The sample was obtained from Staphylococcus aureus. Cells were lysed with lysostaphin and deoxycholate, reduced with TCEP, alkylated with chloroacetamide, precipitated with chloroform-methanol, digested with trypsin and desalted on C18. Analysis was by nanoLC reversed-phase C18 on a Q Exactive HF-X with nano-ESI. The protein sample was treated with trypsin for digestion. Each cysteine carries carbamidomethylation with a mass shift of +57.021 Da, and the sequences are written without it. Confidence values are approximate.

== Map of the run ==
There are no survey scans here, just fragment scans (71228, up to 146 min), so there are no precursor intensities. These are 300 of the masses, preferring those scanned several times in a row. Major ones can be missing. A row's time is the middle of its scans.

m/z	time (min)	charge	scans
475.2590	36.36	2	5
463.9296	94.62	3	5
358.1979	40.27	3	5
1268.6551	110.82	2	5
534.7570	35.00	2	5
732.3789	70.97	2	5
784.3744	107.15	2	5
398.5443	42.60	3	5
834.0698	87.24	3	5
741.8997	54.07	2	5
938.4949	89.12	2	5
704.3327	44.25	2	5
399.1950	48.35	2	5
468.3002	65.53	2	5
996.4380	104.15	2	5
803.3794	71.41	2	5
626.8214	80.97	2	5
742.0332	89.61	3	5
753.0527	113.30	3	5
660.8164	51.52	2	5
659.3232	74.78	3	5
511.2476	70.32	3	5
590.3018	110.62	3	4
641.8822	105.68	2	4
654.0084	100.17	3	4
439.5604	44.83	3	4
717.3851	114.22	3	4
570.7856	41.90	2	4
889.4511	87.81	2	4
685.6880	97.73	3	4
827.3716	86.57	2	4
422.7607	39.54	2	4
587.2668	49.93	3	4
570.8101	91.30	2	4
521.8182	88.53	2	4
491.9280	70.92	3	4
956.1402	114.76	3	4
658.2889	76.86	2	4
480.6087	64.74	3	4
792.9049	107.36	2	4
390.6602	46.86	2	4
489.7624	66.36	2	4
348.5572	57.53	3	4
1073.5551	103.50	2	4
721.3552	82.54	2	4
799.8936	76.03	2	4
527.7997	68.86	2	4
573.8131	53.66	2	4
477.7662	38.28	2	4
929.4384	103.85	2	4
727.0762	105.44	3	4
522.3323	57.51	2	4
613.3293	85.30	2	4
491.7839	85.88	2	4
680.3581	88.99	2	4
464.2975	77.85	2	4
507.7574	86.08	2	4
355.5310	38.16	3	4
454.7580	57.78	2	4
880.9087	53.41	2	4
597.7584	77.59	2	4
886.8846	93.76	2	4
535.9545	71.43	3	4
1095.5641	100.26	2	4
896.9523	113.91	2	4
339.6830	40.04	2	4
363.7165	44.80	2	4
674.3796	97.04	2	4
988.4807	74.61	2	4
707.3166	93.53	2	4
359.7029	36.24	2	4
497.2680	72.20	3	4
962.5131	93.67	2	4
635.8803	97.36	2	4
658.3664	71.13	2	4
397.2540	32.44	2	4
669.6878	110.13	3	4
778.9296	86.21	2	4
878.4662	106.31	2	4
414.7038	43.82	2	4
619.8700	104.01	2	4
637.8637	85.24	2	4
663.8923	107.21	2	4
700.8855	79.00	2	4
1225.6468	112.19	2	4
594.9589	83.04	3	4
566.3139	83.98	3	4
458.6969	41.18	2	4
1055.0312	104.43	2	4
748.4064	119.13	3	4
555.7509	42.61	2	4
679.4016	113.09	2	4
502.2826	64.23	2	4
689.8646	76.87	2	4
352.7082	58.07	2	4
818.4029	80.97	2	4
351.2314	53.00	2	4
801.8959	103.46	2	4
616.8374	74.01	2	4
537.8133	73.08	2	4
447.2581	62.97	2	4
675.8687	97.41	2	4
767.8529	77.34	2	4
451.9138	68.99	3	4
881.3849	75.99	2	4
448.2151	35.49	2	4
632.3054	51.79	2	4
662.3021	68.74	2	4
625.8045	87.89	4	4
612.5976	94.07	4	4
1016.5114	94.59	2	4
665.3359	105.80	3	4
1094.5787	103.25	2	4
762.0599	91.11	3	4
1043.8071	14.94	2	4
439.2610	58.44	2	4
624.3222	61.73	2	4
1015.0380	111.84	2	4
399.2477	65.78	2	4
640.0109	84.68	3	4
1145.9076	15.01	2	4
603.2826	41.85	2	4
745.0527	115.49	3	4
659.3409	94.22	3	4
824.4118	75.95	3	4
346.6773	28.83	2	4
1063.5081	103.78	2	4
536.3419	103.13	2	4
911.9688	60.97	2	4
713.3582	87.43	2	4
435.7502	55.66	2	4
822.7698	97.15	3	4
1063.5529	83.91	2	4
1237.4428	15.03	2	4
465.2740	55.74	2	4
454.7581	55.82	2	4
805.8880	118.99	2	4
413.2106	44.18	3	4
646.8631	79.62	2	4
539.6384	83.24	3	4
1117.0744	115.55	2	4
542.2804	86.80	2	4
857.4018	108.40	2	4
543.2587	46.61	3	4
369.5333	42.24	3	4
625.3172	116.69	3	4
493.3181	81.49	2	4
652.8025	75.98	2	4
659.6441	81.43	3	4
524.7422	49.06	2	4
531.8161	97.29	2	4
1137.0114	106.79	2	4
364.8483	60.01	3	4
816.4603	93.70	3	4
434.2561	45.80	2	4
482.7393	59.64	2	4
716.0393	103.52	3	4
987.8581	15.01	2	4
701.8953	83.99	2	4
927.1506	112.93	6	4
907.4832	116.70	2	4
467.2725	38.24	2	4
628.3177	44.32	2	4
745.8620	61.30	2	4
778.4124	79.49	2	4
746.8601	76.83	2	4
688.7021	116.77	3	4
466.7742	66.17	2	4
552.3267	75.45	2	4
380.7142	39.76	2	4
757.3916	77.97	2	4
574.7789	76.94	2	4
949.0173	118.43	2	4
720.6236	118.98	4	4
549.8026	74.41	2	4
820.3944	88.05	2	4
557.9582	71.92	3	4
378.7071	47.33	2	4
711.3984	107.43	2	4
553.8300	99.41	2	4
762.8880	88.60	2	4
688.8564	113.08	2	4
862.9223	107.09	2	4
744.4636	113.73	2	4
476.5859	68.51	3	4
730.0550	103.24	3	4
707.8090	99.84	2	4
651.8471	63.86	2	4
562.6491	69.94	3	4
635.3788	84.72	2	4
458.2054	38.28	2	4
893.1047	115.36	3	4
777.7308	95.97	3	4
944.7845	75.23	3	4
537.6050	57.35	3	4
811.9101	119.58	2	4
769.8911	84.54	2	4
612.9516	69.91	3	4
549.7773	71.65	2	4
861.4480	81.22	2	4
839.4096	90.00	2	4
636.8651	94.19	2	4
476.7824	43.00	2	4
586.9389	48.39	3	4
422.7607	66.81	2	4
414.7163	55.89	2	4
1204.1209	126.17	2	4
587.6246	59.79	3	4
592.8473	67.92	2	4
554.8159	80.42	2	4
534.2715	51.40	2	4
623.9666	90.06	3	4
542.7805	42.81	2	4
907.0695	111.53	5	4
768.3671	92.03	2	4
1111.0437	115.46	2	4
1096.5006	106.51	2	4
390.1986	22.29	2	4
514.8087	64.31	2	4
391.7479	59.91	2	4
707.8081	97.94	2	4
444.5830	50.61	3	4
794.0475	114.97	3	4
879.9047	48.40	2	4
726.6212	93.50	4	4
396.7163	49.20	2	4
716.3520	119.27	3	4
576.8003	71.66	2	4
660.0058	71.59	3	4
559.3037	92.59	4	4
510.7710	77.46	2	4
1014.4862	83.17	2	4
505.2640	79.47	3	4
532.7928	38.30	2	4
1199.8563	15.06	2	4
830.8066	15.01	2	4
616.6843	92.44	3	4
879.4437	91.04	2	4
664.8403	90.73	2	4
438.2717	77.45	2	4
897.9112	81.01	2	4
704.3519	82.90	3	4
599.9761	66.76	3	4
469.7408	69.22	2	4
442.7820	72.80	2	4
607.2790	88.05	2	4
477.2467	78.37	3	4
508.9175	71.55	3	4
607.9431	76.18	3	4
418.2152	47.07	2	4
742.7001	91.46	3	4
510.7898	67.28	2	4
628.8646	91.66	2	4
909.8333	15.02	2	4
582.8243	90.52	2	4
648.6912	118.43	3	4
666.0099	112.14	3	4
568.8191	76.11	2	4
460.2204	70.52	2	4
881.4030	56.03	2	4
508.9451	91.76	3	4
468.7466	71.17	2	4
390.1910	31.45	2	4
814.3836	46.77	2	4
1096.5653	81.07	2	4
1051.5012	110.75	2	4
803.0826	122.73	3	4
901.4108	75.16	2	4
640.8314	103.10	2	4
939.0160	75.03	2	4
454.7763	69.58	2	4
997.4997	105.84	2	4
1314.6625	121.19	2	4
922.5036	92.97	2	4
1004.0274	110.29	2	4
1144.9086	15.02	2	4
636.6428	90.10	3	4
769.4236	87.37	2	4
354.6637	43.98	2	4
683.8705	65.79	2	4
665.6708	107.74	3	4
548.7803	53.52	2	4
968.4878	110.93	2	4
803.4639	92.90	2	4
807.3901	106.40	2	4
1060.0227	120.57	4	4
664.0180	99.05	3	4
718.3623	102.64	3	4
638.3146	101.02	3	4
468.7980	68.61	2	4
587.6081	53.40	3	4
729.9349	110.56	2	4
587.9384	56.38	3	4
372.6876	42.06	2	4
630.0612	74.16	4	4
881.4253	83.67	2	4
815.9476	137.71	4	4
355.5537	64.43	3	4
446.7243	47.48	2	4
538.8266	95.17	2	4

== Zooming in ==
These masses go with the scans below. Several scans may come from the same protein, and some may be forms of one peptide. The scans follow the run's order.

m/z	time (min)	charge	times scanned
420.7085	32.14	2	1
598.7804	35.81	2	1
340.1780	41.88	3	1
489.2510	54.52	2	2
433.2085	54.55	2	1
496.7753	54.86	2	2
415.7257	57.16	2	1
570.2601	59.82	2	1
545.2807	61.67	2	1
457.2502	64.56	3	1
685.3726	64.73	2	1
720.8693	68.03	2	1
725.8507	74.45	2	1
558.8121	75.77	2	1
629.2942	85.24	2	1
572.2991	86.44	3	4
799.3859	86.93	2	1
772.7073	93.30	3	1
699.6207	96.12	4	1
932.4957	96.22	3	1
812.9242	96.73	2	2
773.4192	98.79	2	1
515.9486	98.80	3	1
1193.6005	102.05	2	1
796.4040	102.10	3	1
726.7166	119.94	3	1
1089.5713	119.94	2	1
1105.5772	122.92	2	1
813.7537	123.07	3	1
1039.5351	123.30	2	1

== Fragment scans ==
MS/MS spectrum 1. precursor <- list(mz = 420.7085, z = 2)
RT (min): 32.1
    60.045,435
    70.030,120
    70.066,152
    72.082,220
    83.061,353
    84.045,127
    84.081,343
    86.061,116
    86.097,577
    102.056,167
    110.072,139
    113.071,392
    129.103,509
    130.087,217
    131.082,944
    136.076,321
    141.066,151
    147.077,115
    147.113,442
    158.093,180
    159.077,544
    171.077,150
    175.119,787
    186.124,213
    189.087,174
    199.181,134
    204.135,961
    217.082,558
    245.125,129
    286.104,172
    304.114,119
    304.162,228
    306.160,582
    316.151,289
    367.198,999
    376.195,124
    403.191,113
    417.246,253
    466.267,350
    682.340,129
Match: ASSEVYGK
Conf.: very high, 99%
From: a variant or close relative of Glycerol kinase (glpK, P63741)
Peaks accounted for:
ion	m/z
imm(S)	60.045
imm(V)	72.082
imm(E-H2O)	84.045
imm(K-NH3)	84.081
imm(E)	102.056
y1-H2O	129.103
y1-NH3	130.087
a2	131.082
imm(Y)	136.076
b2-H2O	141.066
y1	147.113
b2	159.077
y2-H2O	186.124
internal SE-CO	189.087
y2	204.135
internal SE	217.082
internal SSE-H2O	286.104
internal SSE	304.114
internal SEV	316.151
y3	367.198
y4	466.267
y6	682.340

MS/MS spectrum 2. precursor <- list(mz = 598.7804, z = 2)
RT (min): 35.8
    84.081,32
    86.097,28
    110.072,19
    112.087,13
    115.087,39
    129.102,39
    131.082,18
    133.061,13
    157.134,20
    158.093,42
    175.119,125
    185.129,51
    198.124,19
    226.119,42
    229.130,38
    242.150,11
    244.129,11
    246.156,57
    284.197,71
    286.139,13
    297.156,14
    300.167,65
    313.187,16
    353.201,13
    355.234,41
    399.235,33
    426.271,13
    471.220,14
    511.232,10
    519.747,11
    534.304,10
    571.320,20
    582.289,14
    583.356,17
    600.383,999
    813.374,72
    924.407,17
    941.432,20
Match: SAPQSESYATR
Conf.: very high, 98%
From: Glycerol kinase (glpK, P63741)
Peaks accounted for:
ion	m/z
imm(R-NH3)	112.087
a2	131.082
y1-NH3	158.093
y1	175.119
b5	471.220
y9-NH3^2+	511.232
y9^2+	519.747
y7	813.374
y8-NH3	924.407
y8	941.432

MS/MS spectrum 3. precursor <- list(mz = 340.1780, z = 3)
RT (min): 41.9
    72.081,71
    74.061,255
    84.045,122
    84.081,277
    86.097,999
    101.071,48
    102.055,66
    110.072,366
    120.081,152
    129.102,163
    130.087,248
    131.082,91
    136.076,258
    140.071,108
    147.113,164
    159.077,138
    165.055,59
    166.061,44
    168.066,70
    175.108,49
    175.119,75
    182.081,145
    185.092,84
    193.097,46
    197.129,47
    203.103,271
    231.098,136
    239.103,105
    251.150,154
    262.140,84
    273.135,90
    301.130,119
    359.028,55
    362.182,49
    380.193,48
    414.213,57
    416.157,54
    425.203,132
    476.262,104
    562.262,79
Match: ITELHYDK
Conf.: very high, 98%
From: isochorismate synthase (entC, A0A2Y8P147)
Peaks accounted for:
ion	m/z
y1^2+	74.061
imm(E-H2O)	84.045
imm(K-NH3)	84.081
imm(L/I)	86.097
imm(E)	102.055
imm(H)	110.072
y1-H2O	129.102
y1-NH3	130.087
imm(Y)	136.076
y1	147.113
b2-H2O	197.129
internal TE-CO	203.103
internal TE	231.098
internal LH	251.150
y2	262.140
internal HY-CO	273.135
internal HY	301.130
internal ELH-H2O	362.182
internal ELH	380.193
internal LHY	414.213
internal HYD	416.157
y3	425.203
y4	562.262

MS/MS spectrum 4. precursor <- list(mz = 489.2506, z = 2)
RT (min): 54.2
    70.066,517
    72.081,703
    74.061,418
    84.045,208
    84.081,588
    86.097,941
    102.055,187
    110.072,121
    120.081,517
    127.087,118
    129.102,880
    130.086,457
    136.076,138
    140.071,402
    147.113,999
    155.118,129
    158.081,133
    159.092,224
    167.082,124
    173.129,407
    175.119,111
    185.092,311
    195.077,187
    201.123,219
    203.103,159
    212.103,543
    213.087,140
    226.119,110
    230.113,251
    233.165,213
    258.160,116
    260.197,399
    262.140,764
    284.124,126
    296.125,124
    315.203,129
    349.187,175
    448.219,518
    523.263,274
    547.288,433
Match: ETTVVWDK
Conf.: moderate, 80%
From: Glycerol kinase (glpK, P63741), if the peptide is right
Peaks accounted for:
ion	m/z
imm(V)	72.081
imm(T)	74.061
imm(E-H2O)	84.045
imm(K-NH3)	84.081
a1	102.055
y1-H2O	129.102
y1-NH3	130.086
y1	147.113
imm(W)	159.092
a2	203.103
b2-H2O	213.087
y2	262.140
y3	448.219
y4	547.288

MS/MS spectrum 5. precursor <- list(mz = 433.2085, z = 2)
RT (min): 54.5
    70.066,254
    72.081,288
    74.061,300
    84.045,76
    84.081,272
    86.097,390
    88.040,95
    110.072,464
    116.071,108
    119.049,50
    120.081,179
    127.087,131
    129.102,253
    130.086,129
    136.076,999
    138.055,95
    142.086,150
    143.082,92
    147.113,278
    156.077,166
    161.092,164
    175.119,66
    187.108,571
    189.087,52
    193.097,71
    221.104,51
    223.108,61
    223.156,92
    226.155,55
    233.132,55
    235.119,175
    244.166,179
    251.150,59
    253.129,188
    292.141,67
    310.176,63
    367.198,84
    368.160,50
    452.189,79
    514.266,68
Match: TSYFGYK
Conf.: very high, 99%
From: isochorismate synthase (entC, A0A2Y8P147)
Peaks accounted for:
ion	m/z
a1	74.061
imm(K-NH3)	84.081
imm(F)	120.081
y1-H2O	129.102
y1-NH3	130.086
imm(Y)	136.076
y1	147.113
a2	161.092
b2	189.087
y2	310.176
y3	367.198
internal YFG	368.160
y4	514.266

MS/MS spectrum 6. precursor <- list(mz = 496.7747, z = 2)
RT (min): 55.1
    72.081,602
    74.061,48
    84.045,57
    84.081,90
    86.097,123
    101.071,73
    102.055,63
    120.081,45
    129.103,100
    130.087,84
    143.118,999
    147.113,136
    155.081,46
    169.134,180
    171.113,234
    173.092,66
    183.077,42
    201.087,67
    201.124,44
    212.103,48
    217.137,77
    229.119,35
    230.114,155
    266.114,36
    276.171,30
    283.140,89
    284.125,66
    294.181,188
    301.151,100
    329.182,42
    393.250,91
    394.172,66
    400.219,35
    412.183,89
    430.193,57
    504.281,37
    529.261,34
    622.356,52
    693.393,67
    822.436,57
Match: AVEATQVFK
Conf.: very high, 99%
From: Glycerol kinase (glpK, P63741)
Peaks accounted for:
ion	m/z
imm(V)	72.081
imm(T)	74.061
imm(E-H2O)	84.045
imm(K-NH3)	84.081
imm(Q)	101.071
imm(E)	102.055
imm(F)	120.081
y1-H2O	129.103
y1-NH3	130.087
a2	143.118
y1	147.113
internal AT-H2O	155.081
b2	171.113
internal AT	173.092
internal EA-H2O	183.077
internal EA	201.087
internal VE-CO	201.124
internal TQ-H2O	212.103
internal VE	229.119
internal TQ	230.114
y2-H2O	276.171
internal ATQ-H2O	283.140
y2	294.181
internal ATQ	301.151
internal TQV	329.182
y3	393.250
internal ATQV	400.219
internal EATQ	430.193
y4-NH3	504.281
y5	622.356
y6	693.393
y7	822.436

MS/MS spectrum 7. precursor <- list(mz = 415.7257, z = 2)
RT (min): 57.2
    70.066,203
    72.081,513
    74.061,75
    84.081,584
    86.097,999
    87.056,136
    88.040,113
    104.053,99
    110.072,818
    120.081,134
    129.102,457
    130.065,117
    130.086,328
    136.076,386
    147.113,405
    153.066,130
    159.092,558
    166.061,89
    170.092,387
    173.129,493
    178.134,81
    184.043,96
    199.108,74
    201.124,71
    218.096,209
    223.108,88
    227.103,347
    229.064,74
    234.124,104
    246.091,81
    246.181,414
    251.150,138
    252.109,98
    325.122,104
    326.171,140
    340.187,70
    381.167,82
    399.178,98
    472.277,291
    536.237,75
Match: NMLPEVK
Conf.: high, 95%
From: Glycerol kinase (glpK, P63741)
Peaks accounted for:
ion	m/z
imm(P)	70.066
imm(V)	72.081
imm(K-NH3)	84.081
imm(L/I)	86.097
a1	87.056
imm(M)	104.053
y1-H2O	129.102
y1-NH3	130.086
y1	147.113
a2	218.096
b2-NH3	229.064
b2	246.091
y2	246.181
internal PEV	326.171
internal LPE	340.187
y4	472.277

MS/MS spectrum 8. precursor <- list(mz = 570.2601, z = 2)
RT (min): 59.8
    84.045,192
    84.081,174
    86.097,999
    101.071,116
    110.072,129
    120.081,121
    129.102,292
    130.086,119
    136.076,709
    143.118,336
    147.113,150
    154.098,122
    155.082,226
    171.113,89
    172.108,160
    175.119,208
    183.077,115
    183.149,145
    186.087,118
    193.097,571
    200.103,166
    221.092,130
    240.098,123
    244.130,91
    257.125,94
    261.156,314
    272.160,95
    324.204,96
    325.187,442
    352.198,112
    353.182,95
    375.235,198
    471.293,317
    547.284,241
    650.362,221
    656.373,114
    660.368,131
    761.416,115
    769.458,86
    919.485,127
Match: [-17.0265]-QQGYEQTFR
Conf.: high, 90%
From: Glycerol kinase (glpK, P63741)
Peaks accounted for:
ion	m/z
a1	84.045
imm(Q)	101.071
imm(F)	120.081
imm(Y)	136.076
y1	175.119
b2	240.098

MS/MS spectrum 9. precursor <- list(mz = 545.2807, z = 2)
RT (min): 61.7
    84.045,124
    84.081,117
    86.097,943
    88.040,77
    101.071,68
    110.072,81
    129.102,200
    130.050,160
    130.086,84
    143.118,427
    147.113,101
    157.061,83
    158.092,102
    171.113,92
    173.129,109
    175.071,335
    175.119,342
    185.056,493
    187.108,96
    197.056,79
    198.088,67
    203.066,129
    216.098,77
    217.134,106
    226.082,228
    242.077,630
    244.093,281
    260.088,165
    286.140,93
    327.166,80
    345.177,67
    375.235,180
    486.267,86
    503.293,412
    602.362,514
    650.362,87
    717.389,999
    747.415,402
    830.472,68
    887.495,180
Match: DSGIDVQSLR
Conf.: very high, 99%
From: Glycerol kinase (glpK, P63741)
Peaks accounted for:
ion	m/z
imm(Q-NH3)	84.045
imm(L/I)	86.097
a1	88.040
imm(Q)	101.071
internal GI-CO	143.118
y1-NH3	158.092
internal GI	171.113
a2	175.071
y1	175.119
b2-H2O	185.056
internal QS-H2O	198.088
b2	203.066
internal QS	216.098
b3-H2O	242.077
b3	260.088
internal GID	286.140
y3	375.235
y4-NH3	486.267
y4	503.293
y5	602.362
y6	717.389
y7	830.472
y8	887.495

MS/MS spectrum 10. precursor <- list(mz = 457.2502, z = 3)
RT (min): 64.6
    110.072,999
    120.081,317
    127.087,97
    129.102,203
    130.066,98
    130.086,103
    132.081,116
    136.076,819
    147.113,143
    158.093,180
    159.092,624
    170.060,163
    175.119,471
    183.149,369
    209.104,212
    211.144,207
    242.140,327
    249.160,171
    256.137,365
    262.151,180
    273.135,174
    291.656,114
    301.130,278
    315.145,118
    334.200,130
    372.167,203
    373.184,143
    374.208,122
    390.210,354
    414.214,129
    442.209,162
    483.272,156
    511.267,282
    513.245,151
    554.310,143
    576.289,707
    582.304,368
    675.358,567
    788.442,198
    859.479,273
Match: PIYHAIVWQSR
Conf.: very high, 99%
From: Glycerol kinase (glpK, P63741)
Peaks accounted for:
ion	m/z
imm(H)	110.072
imm(Y)	136.076
y1-NH3	158.093
imm(W)	159.092
y1	175.119
a2	183.149
internal HA	209.104
b2	211.144
b4^2+	256.137
y2	262.151
internal YH-CO	273.135
b5^2+	291.656
internal YH	301.130
internal WQ	315.145
internal YHA	372.167
y3-NH3	373.184
b3	374.208
y3	390.210
internal IYH	414.214
a4	483.272
b4	511.267
a5	554.310
y4	576.289
b5	582.304
y5	675.358
y6	788.442
y7	859.479

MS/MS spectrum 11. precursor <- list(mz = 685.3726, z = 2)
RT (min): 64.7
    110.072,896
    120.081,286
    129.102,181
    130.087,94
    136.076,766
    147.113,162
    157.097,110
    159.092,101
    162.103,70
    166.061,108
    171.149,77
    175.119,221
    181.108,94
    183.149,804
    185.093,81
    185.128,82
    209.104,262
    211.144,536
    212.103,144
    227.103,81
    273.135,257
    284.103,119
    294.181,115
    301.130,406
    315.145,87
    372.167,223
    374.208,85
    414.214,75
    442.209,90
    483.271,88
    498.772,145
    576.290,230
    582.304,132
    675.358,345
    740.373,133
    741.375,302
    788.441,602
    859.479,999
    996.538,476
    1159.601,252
The same neutral mass as scan 10, in a different charge state and at about the same time. The peaks in common include that scan's b2, b3, b5, y1, y4, y5, y6 and y7.
Match: PIYHAIVWQSR
Conf.: very high, 99%
From: Glycerol kinase (glpK, P63741)
Peaks accounted for:
ion	m/z
imm(H)	110.072
imm(Y)	136.076
imm(W)	159.092
y1	175.119
internal HA-CO	181.108
a2	183.149
internal AI	185.128
internal HA	209.104
b2	211.144
internal YH-CO	273.135
internal YH	301.130
internal WQ	315.145
internal YHA	372.167
b3	374.208
internal IYH	414.214
y8^2+	498.772
y4	576.290
b5	582.304
y5	675.358
y6	788.441
y7	859.479
y8	996.538
y9	1159.601

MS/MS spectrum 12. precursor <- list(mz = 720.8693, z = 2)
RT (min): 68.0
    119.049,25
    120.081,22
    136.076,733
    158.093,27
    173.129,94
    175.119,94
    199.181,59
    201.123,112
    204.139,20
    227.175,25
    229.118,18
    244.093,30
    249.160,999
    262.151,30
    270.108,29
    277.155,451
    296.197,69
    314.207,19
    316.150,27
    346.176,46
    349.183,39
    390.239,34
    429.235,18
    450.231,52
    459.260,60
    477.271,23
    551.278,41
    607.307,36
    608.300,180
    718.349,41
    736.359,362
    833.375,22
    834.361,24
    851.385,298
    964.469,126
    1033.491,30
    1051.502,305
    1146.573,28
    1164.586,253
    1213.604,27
Match: YILSIDQGTTSSR
Conf.: very high, 99%
From: Glycerol kinase (glpK, P63741)
Peaks accounted for:
ion	m/z
imm(Y)	136.076
y1-NH3	158.093
internal LS-CO	173.129
y1	175.119
internal IL-CO	199.181
internal LS	201.123
internal IL	227.175
internal ID	229.118
internal DQ	244.093
a2	249.160
y2	262.151
b2	277.155
internal ILS-H2O	296.197
internal ILS	314.207
internal SID	316.150
y3	349.183
b3	390.239
internal LSID	429.235
y4	450.231
b4-H2O	459.260
b4	477.271
y5	551.278
y6	608.300
y7-H2O	718.349
y7	736.359
y8-H2O	833.375
y8-NH3	834.361
y8	851.385
y9	964.469
y10-H2O	1033.491
y10	1051.502
y11-H2O	1146.573
y11	1164.586

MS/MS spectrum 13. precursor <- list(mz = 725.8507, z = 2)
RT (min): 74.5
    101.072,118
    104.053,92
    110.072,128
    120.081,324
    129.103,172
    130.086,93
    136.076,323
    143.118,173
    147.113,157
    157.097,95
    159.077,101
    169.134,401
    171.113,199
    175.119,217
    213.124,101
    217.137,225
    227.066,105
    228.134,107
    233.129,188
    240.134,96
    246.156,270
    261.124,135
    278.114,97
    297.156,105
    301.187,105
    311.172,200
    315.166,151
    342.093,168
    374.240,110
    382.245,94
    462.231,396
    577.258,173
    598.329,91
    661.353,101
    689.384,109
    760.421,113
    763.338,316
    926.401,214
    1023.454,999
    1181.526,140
Match: VGLGTPYWDSEAR
Conf.: very high, 99%
From: Glycerol kinase (glpK, P63741)
Peaks accounted for:
ion	m/z
a2	129.103
imm(Y)	136.076
internal GL-CO	143.118
b2	157.097
internal GT	159.077
internal GL	171.113
y1	175.119
internal GLG	228.134
internal PY-CO	233.129
y2	246.156
internal PY	261.124
y4	462.231
y5	577.258
y6	763.338
y7	926.401
y8	1023.454
y10	1181.526

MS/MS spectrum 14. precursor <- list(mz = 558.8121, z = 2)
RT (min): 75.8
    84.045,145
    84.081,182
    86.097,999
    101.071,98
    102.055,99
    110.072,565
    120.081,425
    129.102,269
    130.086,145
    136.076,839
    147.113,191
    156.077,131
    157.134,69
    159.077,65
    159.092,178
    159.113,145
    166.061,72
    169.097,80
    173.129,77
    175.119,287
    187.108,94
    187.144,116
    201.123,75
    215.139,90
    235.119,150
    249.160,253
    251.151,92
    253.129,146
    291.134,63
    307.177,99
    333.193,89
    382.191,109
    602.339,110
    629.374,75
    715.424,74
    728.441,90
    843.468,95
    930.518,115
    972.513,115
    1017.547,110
Match: VSGSAIQWLR
Conf.: very high, 99%
From: Glycerol kinase (glpK, P63741)
Peaks accounted for:
ion	m/z
imm(Q-NH3)	84.045
imm(L/I)	86.097
imm(Q)	101.071
imm(W)	159.092
a2	159.113
b2-H2O	169.097
y1	175.119
b2	187.108
y4	602.339
y5	715.424
y8	930.518
y9	1017.547

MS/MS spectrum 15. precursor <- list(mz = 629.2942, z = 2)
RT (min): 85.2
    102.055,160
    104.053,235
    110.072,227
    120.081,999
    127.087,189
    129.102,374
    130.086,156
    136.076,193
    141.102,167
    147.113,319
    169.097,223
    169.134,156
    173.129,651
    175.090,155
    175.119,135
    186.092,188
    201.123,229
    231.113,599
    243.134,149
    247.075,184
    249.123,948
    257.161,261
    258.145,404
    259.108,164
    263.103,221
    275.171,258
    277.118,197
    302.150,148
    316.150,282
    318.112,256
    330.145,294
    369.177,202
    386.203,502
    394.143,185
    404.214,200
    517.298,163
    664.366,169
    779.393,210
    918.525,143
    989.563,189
Match: EFAMDFIEQK
Conf.: very high, 99%
From: isochorismate synthase (entC, A0A2Y8P147)
Peaks accounted for:
ion	m/z
a1	102.055
imm(M)	104.053
imm(F)	120.081
y1-H2O	129.102
y1-NH3	130.086
y1	147.113
internal IE	243.134
internal MD	247.075
a2	249.123
y2-H2O	257.161
y2-NH3	258.145
b2-H2O	259.108
internal DF	263.103
y2	275.171
b2	277.118
internal AMD	318.112
b3-H2O	330.145
y3-H2O	386.203
internal MDF	394.143
y3	404.214
y4	517.298
y5	664.366
y6	779.393

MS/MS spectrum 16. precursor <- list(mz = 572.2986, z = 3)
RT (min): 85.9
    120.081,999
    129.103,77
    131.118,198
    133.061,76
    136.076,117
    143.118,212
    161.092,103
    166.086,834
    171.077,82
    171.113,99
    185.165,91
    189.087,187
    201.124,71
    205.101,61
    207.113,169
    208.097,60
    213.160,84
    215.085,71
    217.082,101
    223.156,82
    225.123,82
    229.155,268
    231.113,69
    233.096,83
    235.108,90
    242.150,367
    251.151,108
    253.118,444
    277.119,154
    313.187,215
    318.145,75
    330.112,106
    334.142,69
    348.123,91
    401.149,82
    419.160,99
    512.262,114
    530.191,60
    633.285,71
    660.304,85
Match: QLVVEAIESINNEEK
Conf.: low, 60%
From: isochorismate synthase (entC, A0A2Y8P147), if the peptide is right
Peaks accounted for:
ion	m/z
y1-H2O	129.103
b2-NH3	225.123
b2	242.150
y5	633.285

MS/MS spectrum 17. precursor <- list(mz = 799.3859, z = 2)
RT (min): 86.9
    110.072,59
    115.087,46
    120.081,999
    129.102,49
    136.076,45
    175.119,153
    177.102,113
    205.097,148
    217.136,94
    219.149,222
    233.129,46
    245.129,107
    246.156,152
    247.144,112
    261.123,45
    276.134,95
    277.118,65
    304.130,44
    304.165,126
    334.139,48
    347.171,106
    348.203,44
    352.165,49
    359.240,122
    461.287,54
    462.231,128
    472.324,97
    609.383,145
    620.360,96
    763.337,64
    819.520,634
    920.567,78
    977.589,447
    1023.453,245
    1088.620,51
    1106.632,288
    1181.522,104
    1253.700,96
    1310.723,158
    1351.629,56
Relative to scan 13, this peptide measures about 147.07 Da heavier. Recurring here: scan 13's y1, y2, y4, y6, y8 and y10. Shifted by that mass: scan 13's b2 to 304.165 (b3 here).
Match: FVGLGTPYWDSEAR
Conf.: very high, 99%
From: Glycerol kinase (glpK, P63741)
Peaks accounted for:
ion	m/z
imm(F)	120.081
imm(Y)	136.076
y1	175.119
a2	219.149
internal PY-CO	233.129
y2	246.156
b2	247.144
internal PY	261.123
b3	304.165
y4	462.231
y6	763.337
y8	1023.453
y10	1181.522
y12	1351.629

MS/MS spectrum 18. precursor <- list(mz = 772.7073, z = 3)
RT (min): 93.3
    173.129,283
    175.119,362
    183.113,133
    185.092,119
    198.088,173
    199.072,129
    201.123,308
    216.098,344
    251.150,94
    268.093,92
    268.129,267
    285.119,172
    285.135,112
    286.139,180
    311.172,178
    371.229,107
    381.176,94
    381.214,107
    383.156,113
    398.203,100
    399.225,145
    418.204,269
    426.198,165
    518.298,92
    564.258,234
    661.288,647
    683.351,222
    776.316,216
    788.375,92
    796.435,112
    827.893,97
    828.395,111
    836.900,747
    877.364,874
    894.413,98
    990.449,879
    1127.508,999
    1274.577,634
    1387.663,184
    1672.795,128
Match: LSQSLDPSTLFHLTDNEAGDR
Conf.: very high, 99%
From: isochorismate synthase (entC, A0A2Y8P147)
Peaks accounted for:
ion	m/z
a2	173.129
y1	175.119
b2-H2O	183.113
internal PS	185.092
internal SQ-H2O	198.088
b2	201.123
internal SQ	216.098
internal HL	251.150
internal PST-H2O	268.129
internal FH	285.135
internal PST	286.139
b3-H2O	311.172
b4-H2O	398.203
internal PSTL	399.225
y4	418.204
y10^2+	564.258
y6	661.288
internal PSTLFH	683.351
y7	776.316
y14^2+	788.375
y15-H2O^2+	827.893
y15-H2O^2+ 13C	828.395
y15^2+	836.900
y8	877.364
y16^2+	894.413
y9	990.449
y10	1127.508
y11	1274.577
y12	1387.663
y15	1672.795

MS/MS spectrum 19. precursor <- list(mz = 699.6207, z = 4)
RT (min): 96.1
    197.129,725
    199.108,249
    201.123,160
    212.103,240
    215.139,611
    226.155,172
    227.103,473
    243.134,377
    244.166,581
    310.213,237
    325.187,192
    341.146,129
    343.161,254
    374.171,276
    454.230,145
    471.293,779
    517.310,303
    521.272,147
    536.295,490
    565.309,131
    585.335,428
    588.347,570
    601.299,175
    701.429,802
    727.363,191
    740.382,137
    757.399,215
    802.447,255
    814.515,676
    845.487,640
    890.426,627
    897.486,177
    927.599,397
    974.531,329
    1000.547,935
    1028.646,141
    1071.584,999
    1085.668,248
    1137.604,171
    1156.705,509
Match: APLKDDSYISLIDNLHPTPALGGYPK
Conf.: high, 90%
From: isochorismate synthase (entC, A0A2Y8P147)
Peaks accounted for:
ion	m/z
b4-NH3^2+	197.129
y2-H2O	226.155
y2	244.166
internal IDN	343.161
y5	521.272
b7	727.363
y14^2+	740.382
y8	802.447
b8	890.426
y10	1000.547
y11	1137.604
Probable co-eluting peptide: IEAGTLLIAGAITR (2+, m/z 699.92): b2 243.134, y5 517.310, y6 588.347, y7 701.429, y8 814.515, y9 927.599, y10 1028.646, y11 1085.668, y12 1156.705

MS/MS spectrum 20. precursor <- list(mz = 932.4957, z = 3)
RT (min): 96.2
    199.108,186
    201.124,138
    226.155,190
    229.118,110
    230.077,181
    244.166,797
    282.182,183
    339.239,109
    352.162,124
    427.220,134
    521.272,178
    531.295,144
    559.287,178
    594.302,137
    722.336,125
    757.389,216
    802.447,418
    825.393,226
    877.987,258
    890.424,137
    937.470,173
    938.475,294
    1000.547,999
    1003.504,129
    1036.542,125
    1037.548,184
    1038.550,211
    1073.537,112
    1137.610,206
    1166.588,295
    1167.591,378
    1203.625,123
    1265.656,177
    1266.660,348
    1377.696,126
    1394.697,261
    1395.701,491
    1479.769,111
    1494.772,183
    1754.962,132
Same neutral mass as scan 19, in a different charge state and at about the same time. The peaks in common include scan 19's b8, y2, y5, y8, y10 and y11.
Match: APLKDDSYISLIDNLHPTPALGGYPK
Conf.: high, 90%
From: isochorismate synthase (entC, A0A2Y8P147)
Peaks accounted for:
ion	m/z
internal PT	199.108
internal IS	201.124
y2-H2O	226.155
internal ID	229.118
internal DN	230.077
y2	244.166
b3	282.182
internal PLK	339.239
y5	521.272
internal PALGGY	559.287
y8	802.447
b8	890.424
b17-NH3^2+	938.475
y10	1000.547
b9	1003.504
y11	1137.610
b11	1203.625
y14	1479.769
Probable co-eluting peptide: GNPTVEVEVLTESGAFGR (2+, m/z 931.47): y6 594.302, y9 937.470, y10 1036.542, b10 1038.550

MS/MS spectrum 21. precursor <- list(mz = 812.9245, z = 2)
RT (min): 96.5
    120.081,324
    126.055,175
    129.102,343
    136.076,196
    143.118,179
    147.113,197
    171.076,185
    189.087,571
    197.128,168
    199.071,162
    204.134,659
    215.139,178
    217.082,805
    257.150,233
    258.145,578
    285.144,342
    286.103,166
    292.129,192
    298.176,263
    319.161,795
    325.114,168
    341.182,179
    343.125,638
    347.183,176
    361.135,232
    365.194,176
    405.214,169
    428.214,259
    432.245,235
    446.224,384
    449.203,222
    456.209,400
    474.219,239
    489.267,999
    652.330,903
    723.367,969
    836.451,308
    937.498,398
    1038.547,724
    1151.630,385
Match: SESGLLTTIAYGIDGK
Conf.: very high, 98%
From: Glycerol kinase (glpK, P63741)
Peaks accounted for:
ion	m/z
y1-H2O	129.102
imm(Y)	136.076
y1	147.113
a2	189.087
internal LT-H2O	197.128
b2-H2O	199.071
y2	204.134
internal LT	215.139
b2	217.082
internal SGL	258.145
b3-H2O	286.103
internal AYG	292.129
y3	319.161
b4-H2O	343.125
b4	361.135
internal IAYG	405.214
y4	432.245
a5	446.224
internal YGID	449.203
b5-H2O	456.209
b5	474.219
y5	489.267
y6	652.330
y7	723.367
y8	836.451
y9	937.498
y10	1038.547
y11	1151.630

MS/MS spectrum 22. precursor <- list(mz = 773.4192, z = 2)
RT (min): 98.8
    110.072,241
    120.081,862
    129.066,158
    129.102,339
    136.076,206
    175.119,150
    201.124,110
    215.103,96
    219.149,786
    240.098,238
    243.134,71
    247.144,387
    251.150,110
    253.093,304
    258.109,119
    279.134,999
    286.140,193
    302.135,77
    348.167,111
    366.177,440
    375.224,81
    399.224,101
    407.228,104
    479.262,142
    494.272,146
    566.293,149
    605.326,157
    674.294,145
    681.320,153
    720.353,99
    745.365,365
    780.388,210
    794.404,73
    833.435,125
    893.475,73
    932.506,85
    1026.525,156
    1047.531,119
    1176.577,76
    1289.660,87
Match: FVVDSILHDIKPY
Conf.: low, 45%
From: isochorismate synthase (entC, A0A2Y8P147), if the peptide is right
Peaks accounted for:
ion	m/z
imm(H)	110.072
imm(F)	120.081
imm(Y)	136.076
internal SI	201.124
internal VD	215.103
a2	219.149
b2	247.144
internal LH	251.150
internal HD	253.093
y2	279.134
internal VDS	302.135
internal LHD	366.177
y3	407.228
internal ILHD	479.262
internal HDIK	494.272
b8-H2O	893.475
b9	1026.525

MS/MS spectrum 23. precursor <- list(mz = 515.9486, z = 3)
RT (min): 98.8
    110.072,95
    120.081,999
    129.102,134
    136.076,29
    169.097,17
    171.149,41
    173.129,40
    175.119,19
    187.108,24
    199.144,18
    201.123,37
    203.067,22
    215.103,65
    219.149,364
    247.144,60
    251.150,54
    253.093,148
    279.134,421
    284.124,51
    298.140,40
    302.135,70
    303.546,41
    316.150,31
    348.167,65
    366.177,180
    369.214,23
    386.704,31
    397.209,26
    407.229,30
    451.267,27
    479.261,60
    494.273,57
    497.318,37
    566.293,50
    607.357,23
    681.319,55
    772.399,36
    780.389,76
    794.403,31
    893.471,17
Match: FVVDSILHDIKPY
Conf.: low, 50%
From: isochorismate synthase (entC, A0A2Y8P147), if the peptide is right
Peaks accounted for:
ion	m/z
imm(H)	110.072
imm(F)	120.081
imm(Y)	136.076
internal VV-CO	171.149
internal SI-CO	173.129
internal VD-CO	187.108
internal VV	199.144
internal SI	201.123
internal DS	203.067
internal VD	215.103
a2	219.149
b2	247.144
internal LH	251.150
internal HD	253.093
y2	279.134
internal VDS-H2O	284.124
internal DSI-H2O	298.140
internal VDS	302.135
internal DSI	316.150
internal LHD	366.177
y6^2+	386.704
y3	407.229
internal SILH	451.267
internal ILHD	479.261
internal HDIK	494.273
y6	772.399

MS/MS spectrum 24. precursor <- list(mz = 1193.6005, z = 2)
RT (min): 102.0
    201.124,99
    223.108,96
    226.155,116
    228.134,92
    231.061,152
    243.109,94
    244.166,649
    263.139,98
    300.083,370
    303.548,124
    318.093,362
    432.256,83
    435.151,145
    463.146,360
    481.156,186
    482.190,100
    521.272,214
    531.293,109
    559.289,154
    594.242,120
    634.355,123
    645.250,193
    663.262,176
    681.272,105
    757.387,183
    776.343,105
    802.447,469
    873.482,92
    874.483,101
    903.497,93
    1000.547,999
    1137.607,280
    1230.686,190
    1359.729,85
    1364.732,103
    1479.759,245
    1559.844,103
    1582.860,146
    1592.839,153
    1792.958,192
Compared with scan 19, the neutral mass is about 409.27 Da lighter. Shared peaks include that scan's y2, y5, y8, y10 and y11. Moved by the same mass: scan 19's b7 to 318.093 (b3 here), b8 to 481.156 (b4 here).
Match: DDSYISLIDNLHPTPALGGYPK
Conf.: very high, 99%
From: isochorismate synthase (entC, A0A2Y8P147)
Peaks accounted for:
ion	m/z
internal IS	201.124
y2-H2O	226.155
internal NL	228.134
b2	231.061
y2	244.166
b3-H2O	300.083
b3	318.093
b4-H2O	463.146
b4	481.156
y5	521.272
internal PALGGY	559.289
b5	594.242
y6	634.355
b6-H2O	663.262
b6	681.272
b7-H2O	776.343
y8	802.447
y9	903.497
y10	1000.547
y11	1137.607
y13	1364.732
y14	1479.759
y15	1592.839
y17	1792.958

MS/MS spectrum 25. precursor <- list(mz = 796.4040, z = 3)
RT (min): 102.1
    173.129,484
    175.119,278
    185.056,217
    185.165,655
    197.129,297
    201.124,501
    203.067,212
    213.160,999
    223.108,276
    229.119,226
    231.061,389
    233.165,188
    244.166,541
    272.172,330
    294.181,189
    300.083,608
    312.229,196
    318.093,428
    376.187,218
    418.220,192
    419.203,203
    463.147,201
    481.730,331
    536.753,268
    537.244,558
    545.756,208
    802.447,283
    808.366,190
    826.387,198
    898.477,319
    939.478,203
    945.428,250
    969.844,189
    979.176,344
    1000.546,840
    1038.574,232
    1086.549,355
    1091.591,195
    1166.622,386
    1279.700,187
Match: DDSYISLIDNLHPTPALGGYPK via the M+1 peak
Conf.: low, 60%
From: isochorismate synthase (entC, A0A2Y8P147), if the peptide is right
Peaks accounted for:
ion	m/z
a2	203.067
b2	231.061
y2	244.166
b3-H2O	300.083
b3	318.093
b4-H2O	463.147
y8	802.447
y10	1000.546

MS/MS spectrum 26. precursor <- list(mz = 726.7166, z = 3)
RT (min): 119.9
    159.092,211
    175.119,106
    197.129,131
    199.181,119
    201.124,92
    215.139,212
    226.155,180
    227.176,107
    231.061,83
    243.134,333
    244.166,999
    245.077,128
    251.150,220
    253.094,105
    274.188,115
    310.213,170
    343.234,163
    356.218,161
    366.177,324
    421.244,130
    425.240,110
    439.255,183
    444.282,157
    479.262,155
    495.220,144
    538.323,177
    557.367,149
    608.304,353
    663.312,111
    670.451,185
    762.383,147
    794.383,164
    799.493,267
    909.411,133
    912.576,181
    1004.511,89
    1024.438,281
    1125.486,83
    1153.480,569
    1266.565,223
Match: IHDLEWDDELLELLTVPK
Conf.: very high, 99%
From: Glycerol kinase (glpK, P63741)
Peaks accounted for:
ion	m/z
imm(W)	159.092
internal VP	197.129
internal LL-CO	199.181
internal TV	201.124
internal LT	215.139
y2-H2O	226.155
internal LL	227.176
internal DD	231.061
internal LE	243.134
y2	244.166
internal DE	245.077
b2	251.150
internal HD	253.094
y3	343.234
internal ELL	356.218
b3	366.177
y4	444.282
b4	479.262
internal HDLE	495.220
y5	557.367
b5	608.304
y6	670.451
b6	794.383
y7	799.493
b7	909.411
y8	912.576
b8	1024.438
a9	1125.486
b9	1153.480
b10	1266.565

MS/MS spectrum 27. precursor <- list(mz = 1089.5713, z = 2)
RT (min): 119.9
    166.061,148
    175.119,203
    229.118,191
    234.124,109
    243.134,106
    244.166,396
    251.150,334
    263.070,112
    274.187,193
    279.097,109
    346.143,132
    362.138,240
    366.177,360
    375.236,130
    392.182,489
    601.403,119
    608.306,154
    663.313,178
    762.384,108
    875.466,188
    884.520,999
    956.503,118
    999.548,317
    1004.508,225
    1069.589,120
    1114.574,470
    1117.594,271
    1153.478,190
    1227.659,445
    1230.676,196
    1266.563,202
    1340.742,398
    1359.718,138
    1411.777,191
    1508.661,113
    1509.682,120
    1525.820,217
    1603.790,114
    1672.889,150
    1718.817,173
Same neutral mass as scan 26, in a different charge state and at about the same time. The peaks in common include scan 26's b2, b3, b5, b9, b10 and y2.
Match: IHDLEWDDELLELLTVPK
Conf.: high, 90%
From: Glycerol kinase (glpK, P63741)
Peaks accounted for:
ion	m/z
y2	244.166
b2	251.150
b3	366.177
b5	608.306
b9	1153.478
b10	1266.563
Probable co-eluting peptide: IDYLFNALIDDGPELIVTR (2+, m/z 1089.08): y1 175.119, b2 229.118, y3 375.236, b3 392.182, y5 601.403, y8 884.520, y9 999.548, y10 1114.574, y11 1227.659, y12 1340.742, y13 1411.777, y14 1525.820, y15 1672.889

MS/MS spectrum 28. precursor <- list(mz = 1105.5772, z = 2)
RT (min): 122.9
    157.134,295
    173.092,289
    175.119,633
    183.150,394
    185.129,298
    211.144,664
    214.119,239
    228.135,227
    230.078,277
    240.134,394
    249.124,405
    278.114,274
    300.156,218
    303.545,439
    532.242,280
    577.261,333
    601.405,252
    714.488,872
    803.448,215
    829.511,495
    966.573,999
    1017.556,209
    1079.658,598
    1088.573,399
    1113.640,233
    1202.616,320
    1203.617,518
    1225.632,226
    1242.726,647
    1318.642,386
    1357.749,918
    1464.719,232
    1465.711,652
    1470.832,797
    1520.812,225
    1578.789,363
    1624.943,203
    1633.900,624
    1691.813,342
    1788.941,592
Match: VNYALEGSIFVSGSAIQWLR
Conf.: very low, 35%
Alternatives: VNYAELGSIFVSGSAIQWLR (very low, 15%)
The peaks leave doubt about the order of one residue pair.
From: Glycerol kinase (glpK, P63741), if the peptide is right
Peaks accounted for under the best match:
ion	m/z
y1	175.119
b2	214.119
y9	1017.556
y14	1520.812

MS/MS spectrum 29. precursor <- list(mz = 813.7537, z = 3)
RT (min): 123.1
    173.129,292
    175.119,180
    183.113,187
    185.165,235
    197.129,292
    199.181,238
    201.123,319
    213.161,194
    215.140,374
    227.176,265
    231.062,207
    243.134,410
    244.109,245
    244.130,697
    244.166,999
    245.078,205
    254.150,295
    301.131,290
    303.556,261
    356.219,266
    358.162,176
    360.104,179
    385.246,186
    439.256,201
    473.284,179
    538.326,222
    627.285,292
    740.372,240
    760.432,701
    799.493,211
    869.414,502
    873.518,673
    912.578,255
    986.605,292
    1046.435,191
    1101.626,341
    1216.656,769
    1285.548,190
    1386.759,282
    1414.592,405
Against scan 27, the neutral mass is about 261.11 Da heavier. The peaks in common include scan 27's y2. Moved by the same mass: that scan's b3 to 627.285 (b5 here), b5 to 869.414 (b7 here), b9 to 1414.592 (b11 here).
Match: FNIHDLEWDDELLELLTVPK
Conf.: high, 90%
From: Glycerol kinase (glpK, P63741)
Peaks accounted for:
ion	m/z
b2-H2O	244.109
y2	244.166
internal ELL	356.219
internal DLE	358.162
internal DDE	360.104
b5	627.285
b6	740.372
y7	799.493
b7	869.414
y8	912.578
b10	1285.548
b11	1414.592

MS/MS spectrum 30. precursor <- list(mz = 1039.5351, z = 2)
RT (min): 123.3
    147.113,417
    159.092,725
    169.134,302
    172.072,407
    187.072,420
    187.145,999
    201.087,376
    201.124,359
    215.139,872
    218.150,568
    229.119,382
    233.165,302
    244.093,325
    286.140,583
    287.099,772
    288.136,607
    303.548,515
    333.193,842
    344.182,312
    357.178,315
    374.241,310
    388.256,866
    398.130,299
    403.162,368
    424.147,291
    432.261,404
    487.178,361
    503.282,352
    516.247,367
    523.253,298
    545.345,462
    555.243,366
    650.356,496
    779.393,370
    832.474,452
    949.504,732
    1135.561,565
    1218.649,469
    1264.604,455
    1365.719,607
Match: AENGDLLFGTIDTWLVWK
Conf.: very high, 99%
From: Glycerol kinase (glpK, P63741)
Peaks accounted for:
ion	m/z
y1	147.113
imm(W)	159.092
b2	201.087
internal GDL	286.140
internal NGD	287.099
y2	333.193
internal DTW	403.162
y3	432.261
b5	487.178
internal IDTW	516.247
y4	545.345
y6	832.474
y10	1218.649
y11	1365.719

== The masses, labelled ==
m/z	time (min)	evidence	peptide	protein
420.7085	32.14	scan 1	ASSEVYGK	a variant or close relative of glpK
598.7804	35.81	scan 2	SAPQSESYATR	glpK
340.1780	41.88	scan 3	ITELHYDK	entC
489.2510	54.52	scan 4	ETTVVWDK (uncertain)	glpK, if the peptide is right
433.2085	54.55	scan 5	TSYFGYK	entC
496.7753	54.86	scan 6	AVEATQVFK	glpK
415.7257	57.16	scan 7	NMLPEVK	glpK
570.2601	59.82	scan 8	[-17.0265]-QQGYEQTFR	glpK
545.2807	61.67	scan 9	DSGIDVQSLR	glpK
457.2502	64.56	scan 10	PIYHAIVWQSR	glpK
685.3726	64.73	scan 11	PIYHAIVWQSR	glpK
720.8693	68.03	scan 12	YILSIDQGTTSSR	glpK
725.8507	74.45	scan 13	VGLGTPYWDSEAR	glpK
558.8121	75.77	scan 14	VSGSAIQWLR	glpK
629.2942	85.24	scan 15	EFAMDFIEQK	entC
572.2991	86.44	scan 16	QLVVEAIESINNEEK (uncertain)	entC, if the peptide is right
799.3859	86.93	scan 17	FVGLGTPYWDSEAR	glpK
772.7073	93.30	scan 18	LSQSLDPSTLFHLTDNEAGDR	entC
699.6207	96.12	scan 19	APLKDDSYISLIDNLHPTPALGGYPK	entC
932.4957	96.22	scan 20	APLKDDSYISLIDNLHPTPALGGYPK	entC
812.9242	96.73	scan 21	SESGLLTTIAYGIDGK	glpK
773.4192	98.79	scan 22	FVVDSILHDIKPY (only a guess)	entC, if the peptide is right
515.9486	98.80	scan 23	FVVDSILHDIKPY (uncertain)	entC, if the peptide is right
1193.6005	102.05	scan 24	DDSYISLIDNLHPTPALGGYPK	entC
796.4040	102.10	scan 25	DDSYISLIDNLHPTPALGGYPK via the M+1 peak (uncertain)	entC, if the peptide is right
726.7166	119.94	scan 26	IHDLEWDDELLELLTVPK	glpK
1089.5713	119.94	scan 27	IHDLEWDDELLELLTVPK	glpK
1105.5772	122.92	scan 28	VNYALEGSIFVSGSAIQWLR (only a guess)	glpK, if the peptide is right
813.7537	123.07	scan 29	FNIHDLEWDDELLELLTVPK	glpK
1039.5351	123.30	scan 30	AENGDLLFGTIDTWLVWK	glpK

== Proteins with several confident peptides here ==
- Scans 1, 2, 6, 7, 8, 9, 10, 11, 12, 13, 14, 17, 21, 26, 27, 29 and 30: 15 peptides of Glycerol kinase (glpK, P63741) or of its close relatives. Scans 4 and 28 may belong here too.
- Scans 3, 5, 15, 18, 19, 20 and 24: 6 peptides of isochorismate synthase (entC, A0A2Y8P147). These scans cover residues 28-48, 58-64, 315-322 and 341-376 of its 453 residues. Scans 16, 22, 23 and 25 may belong here too.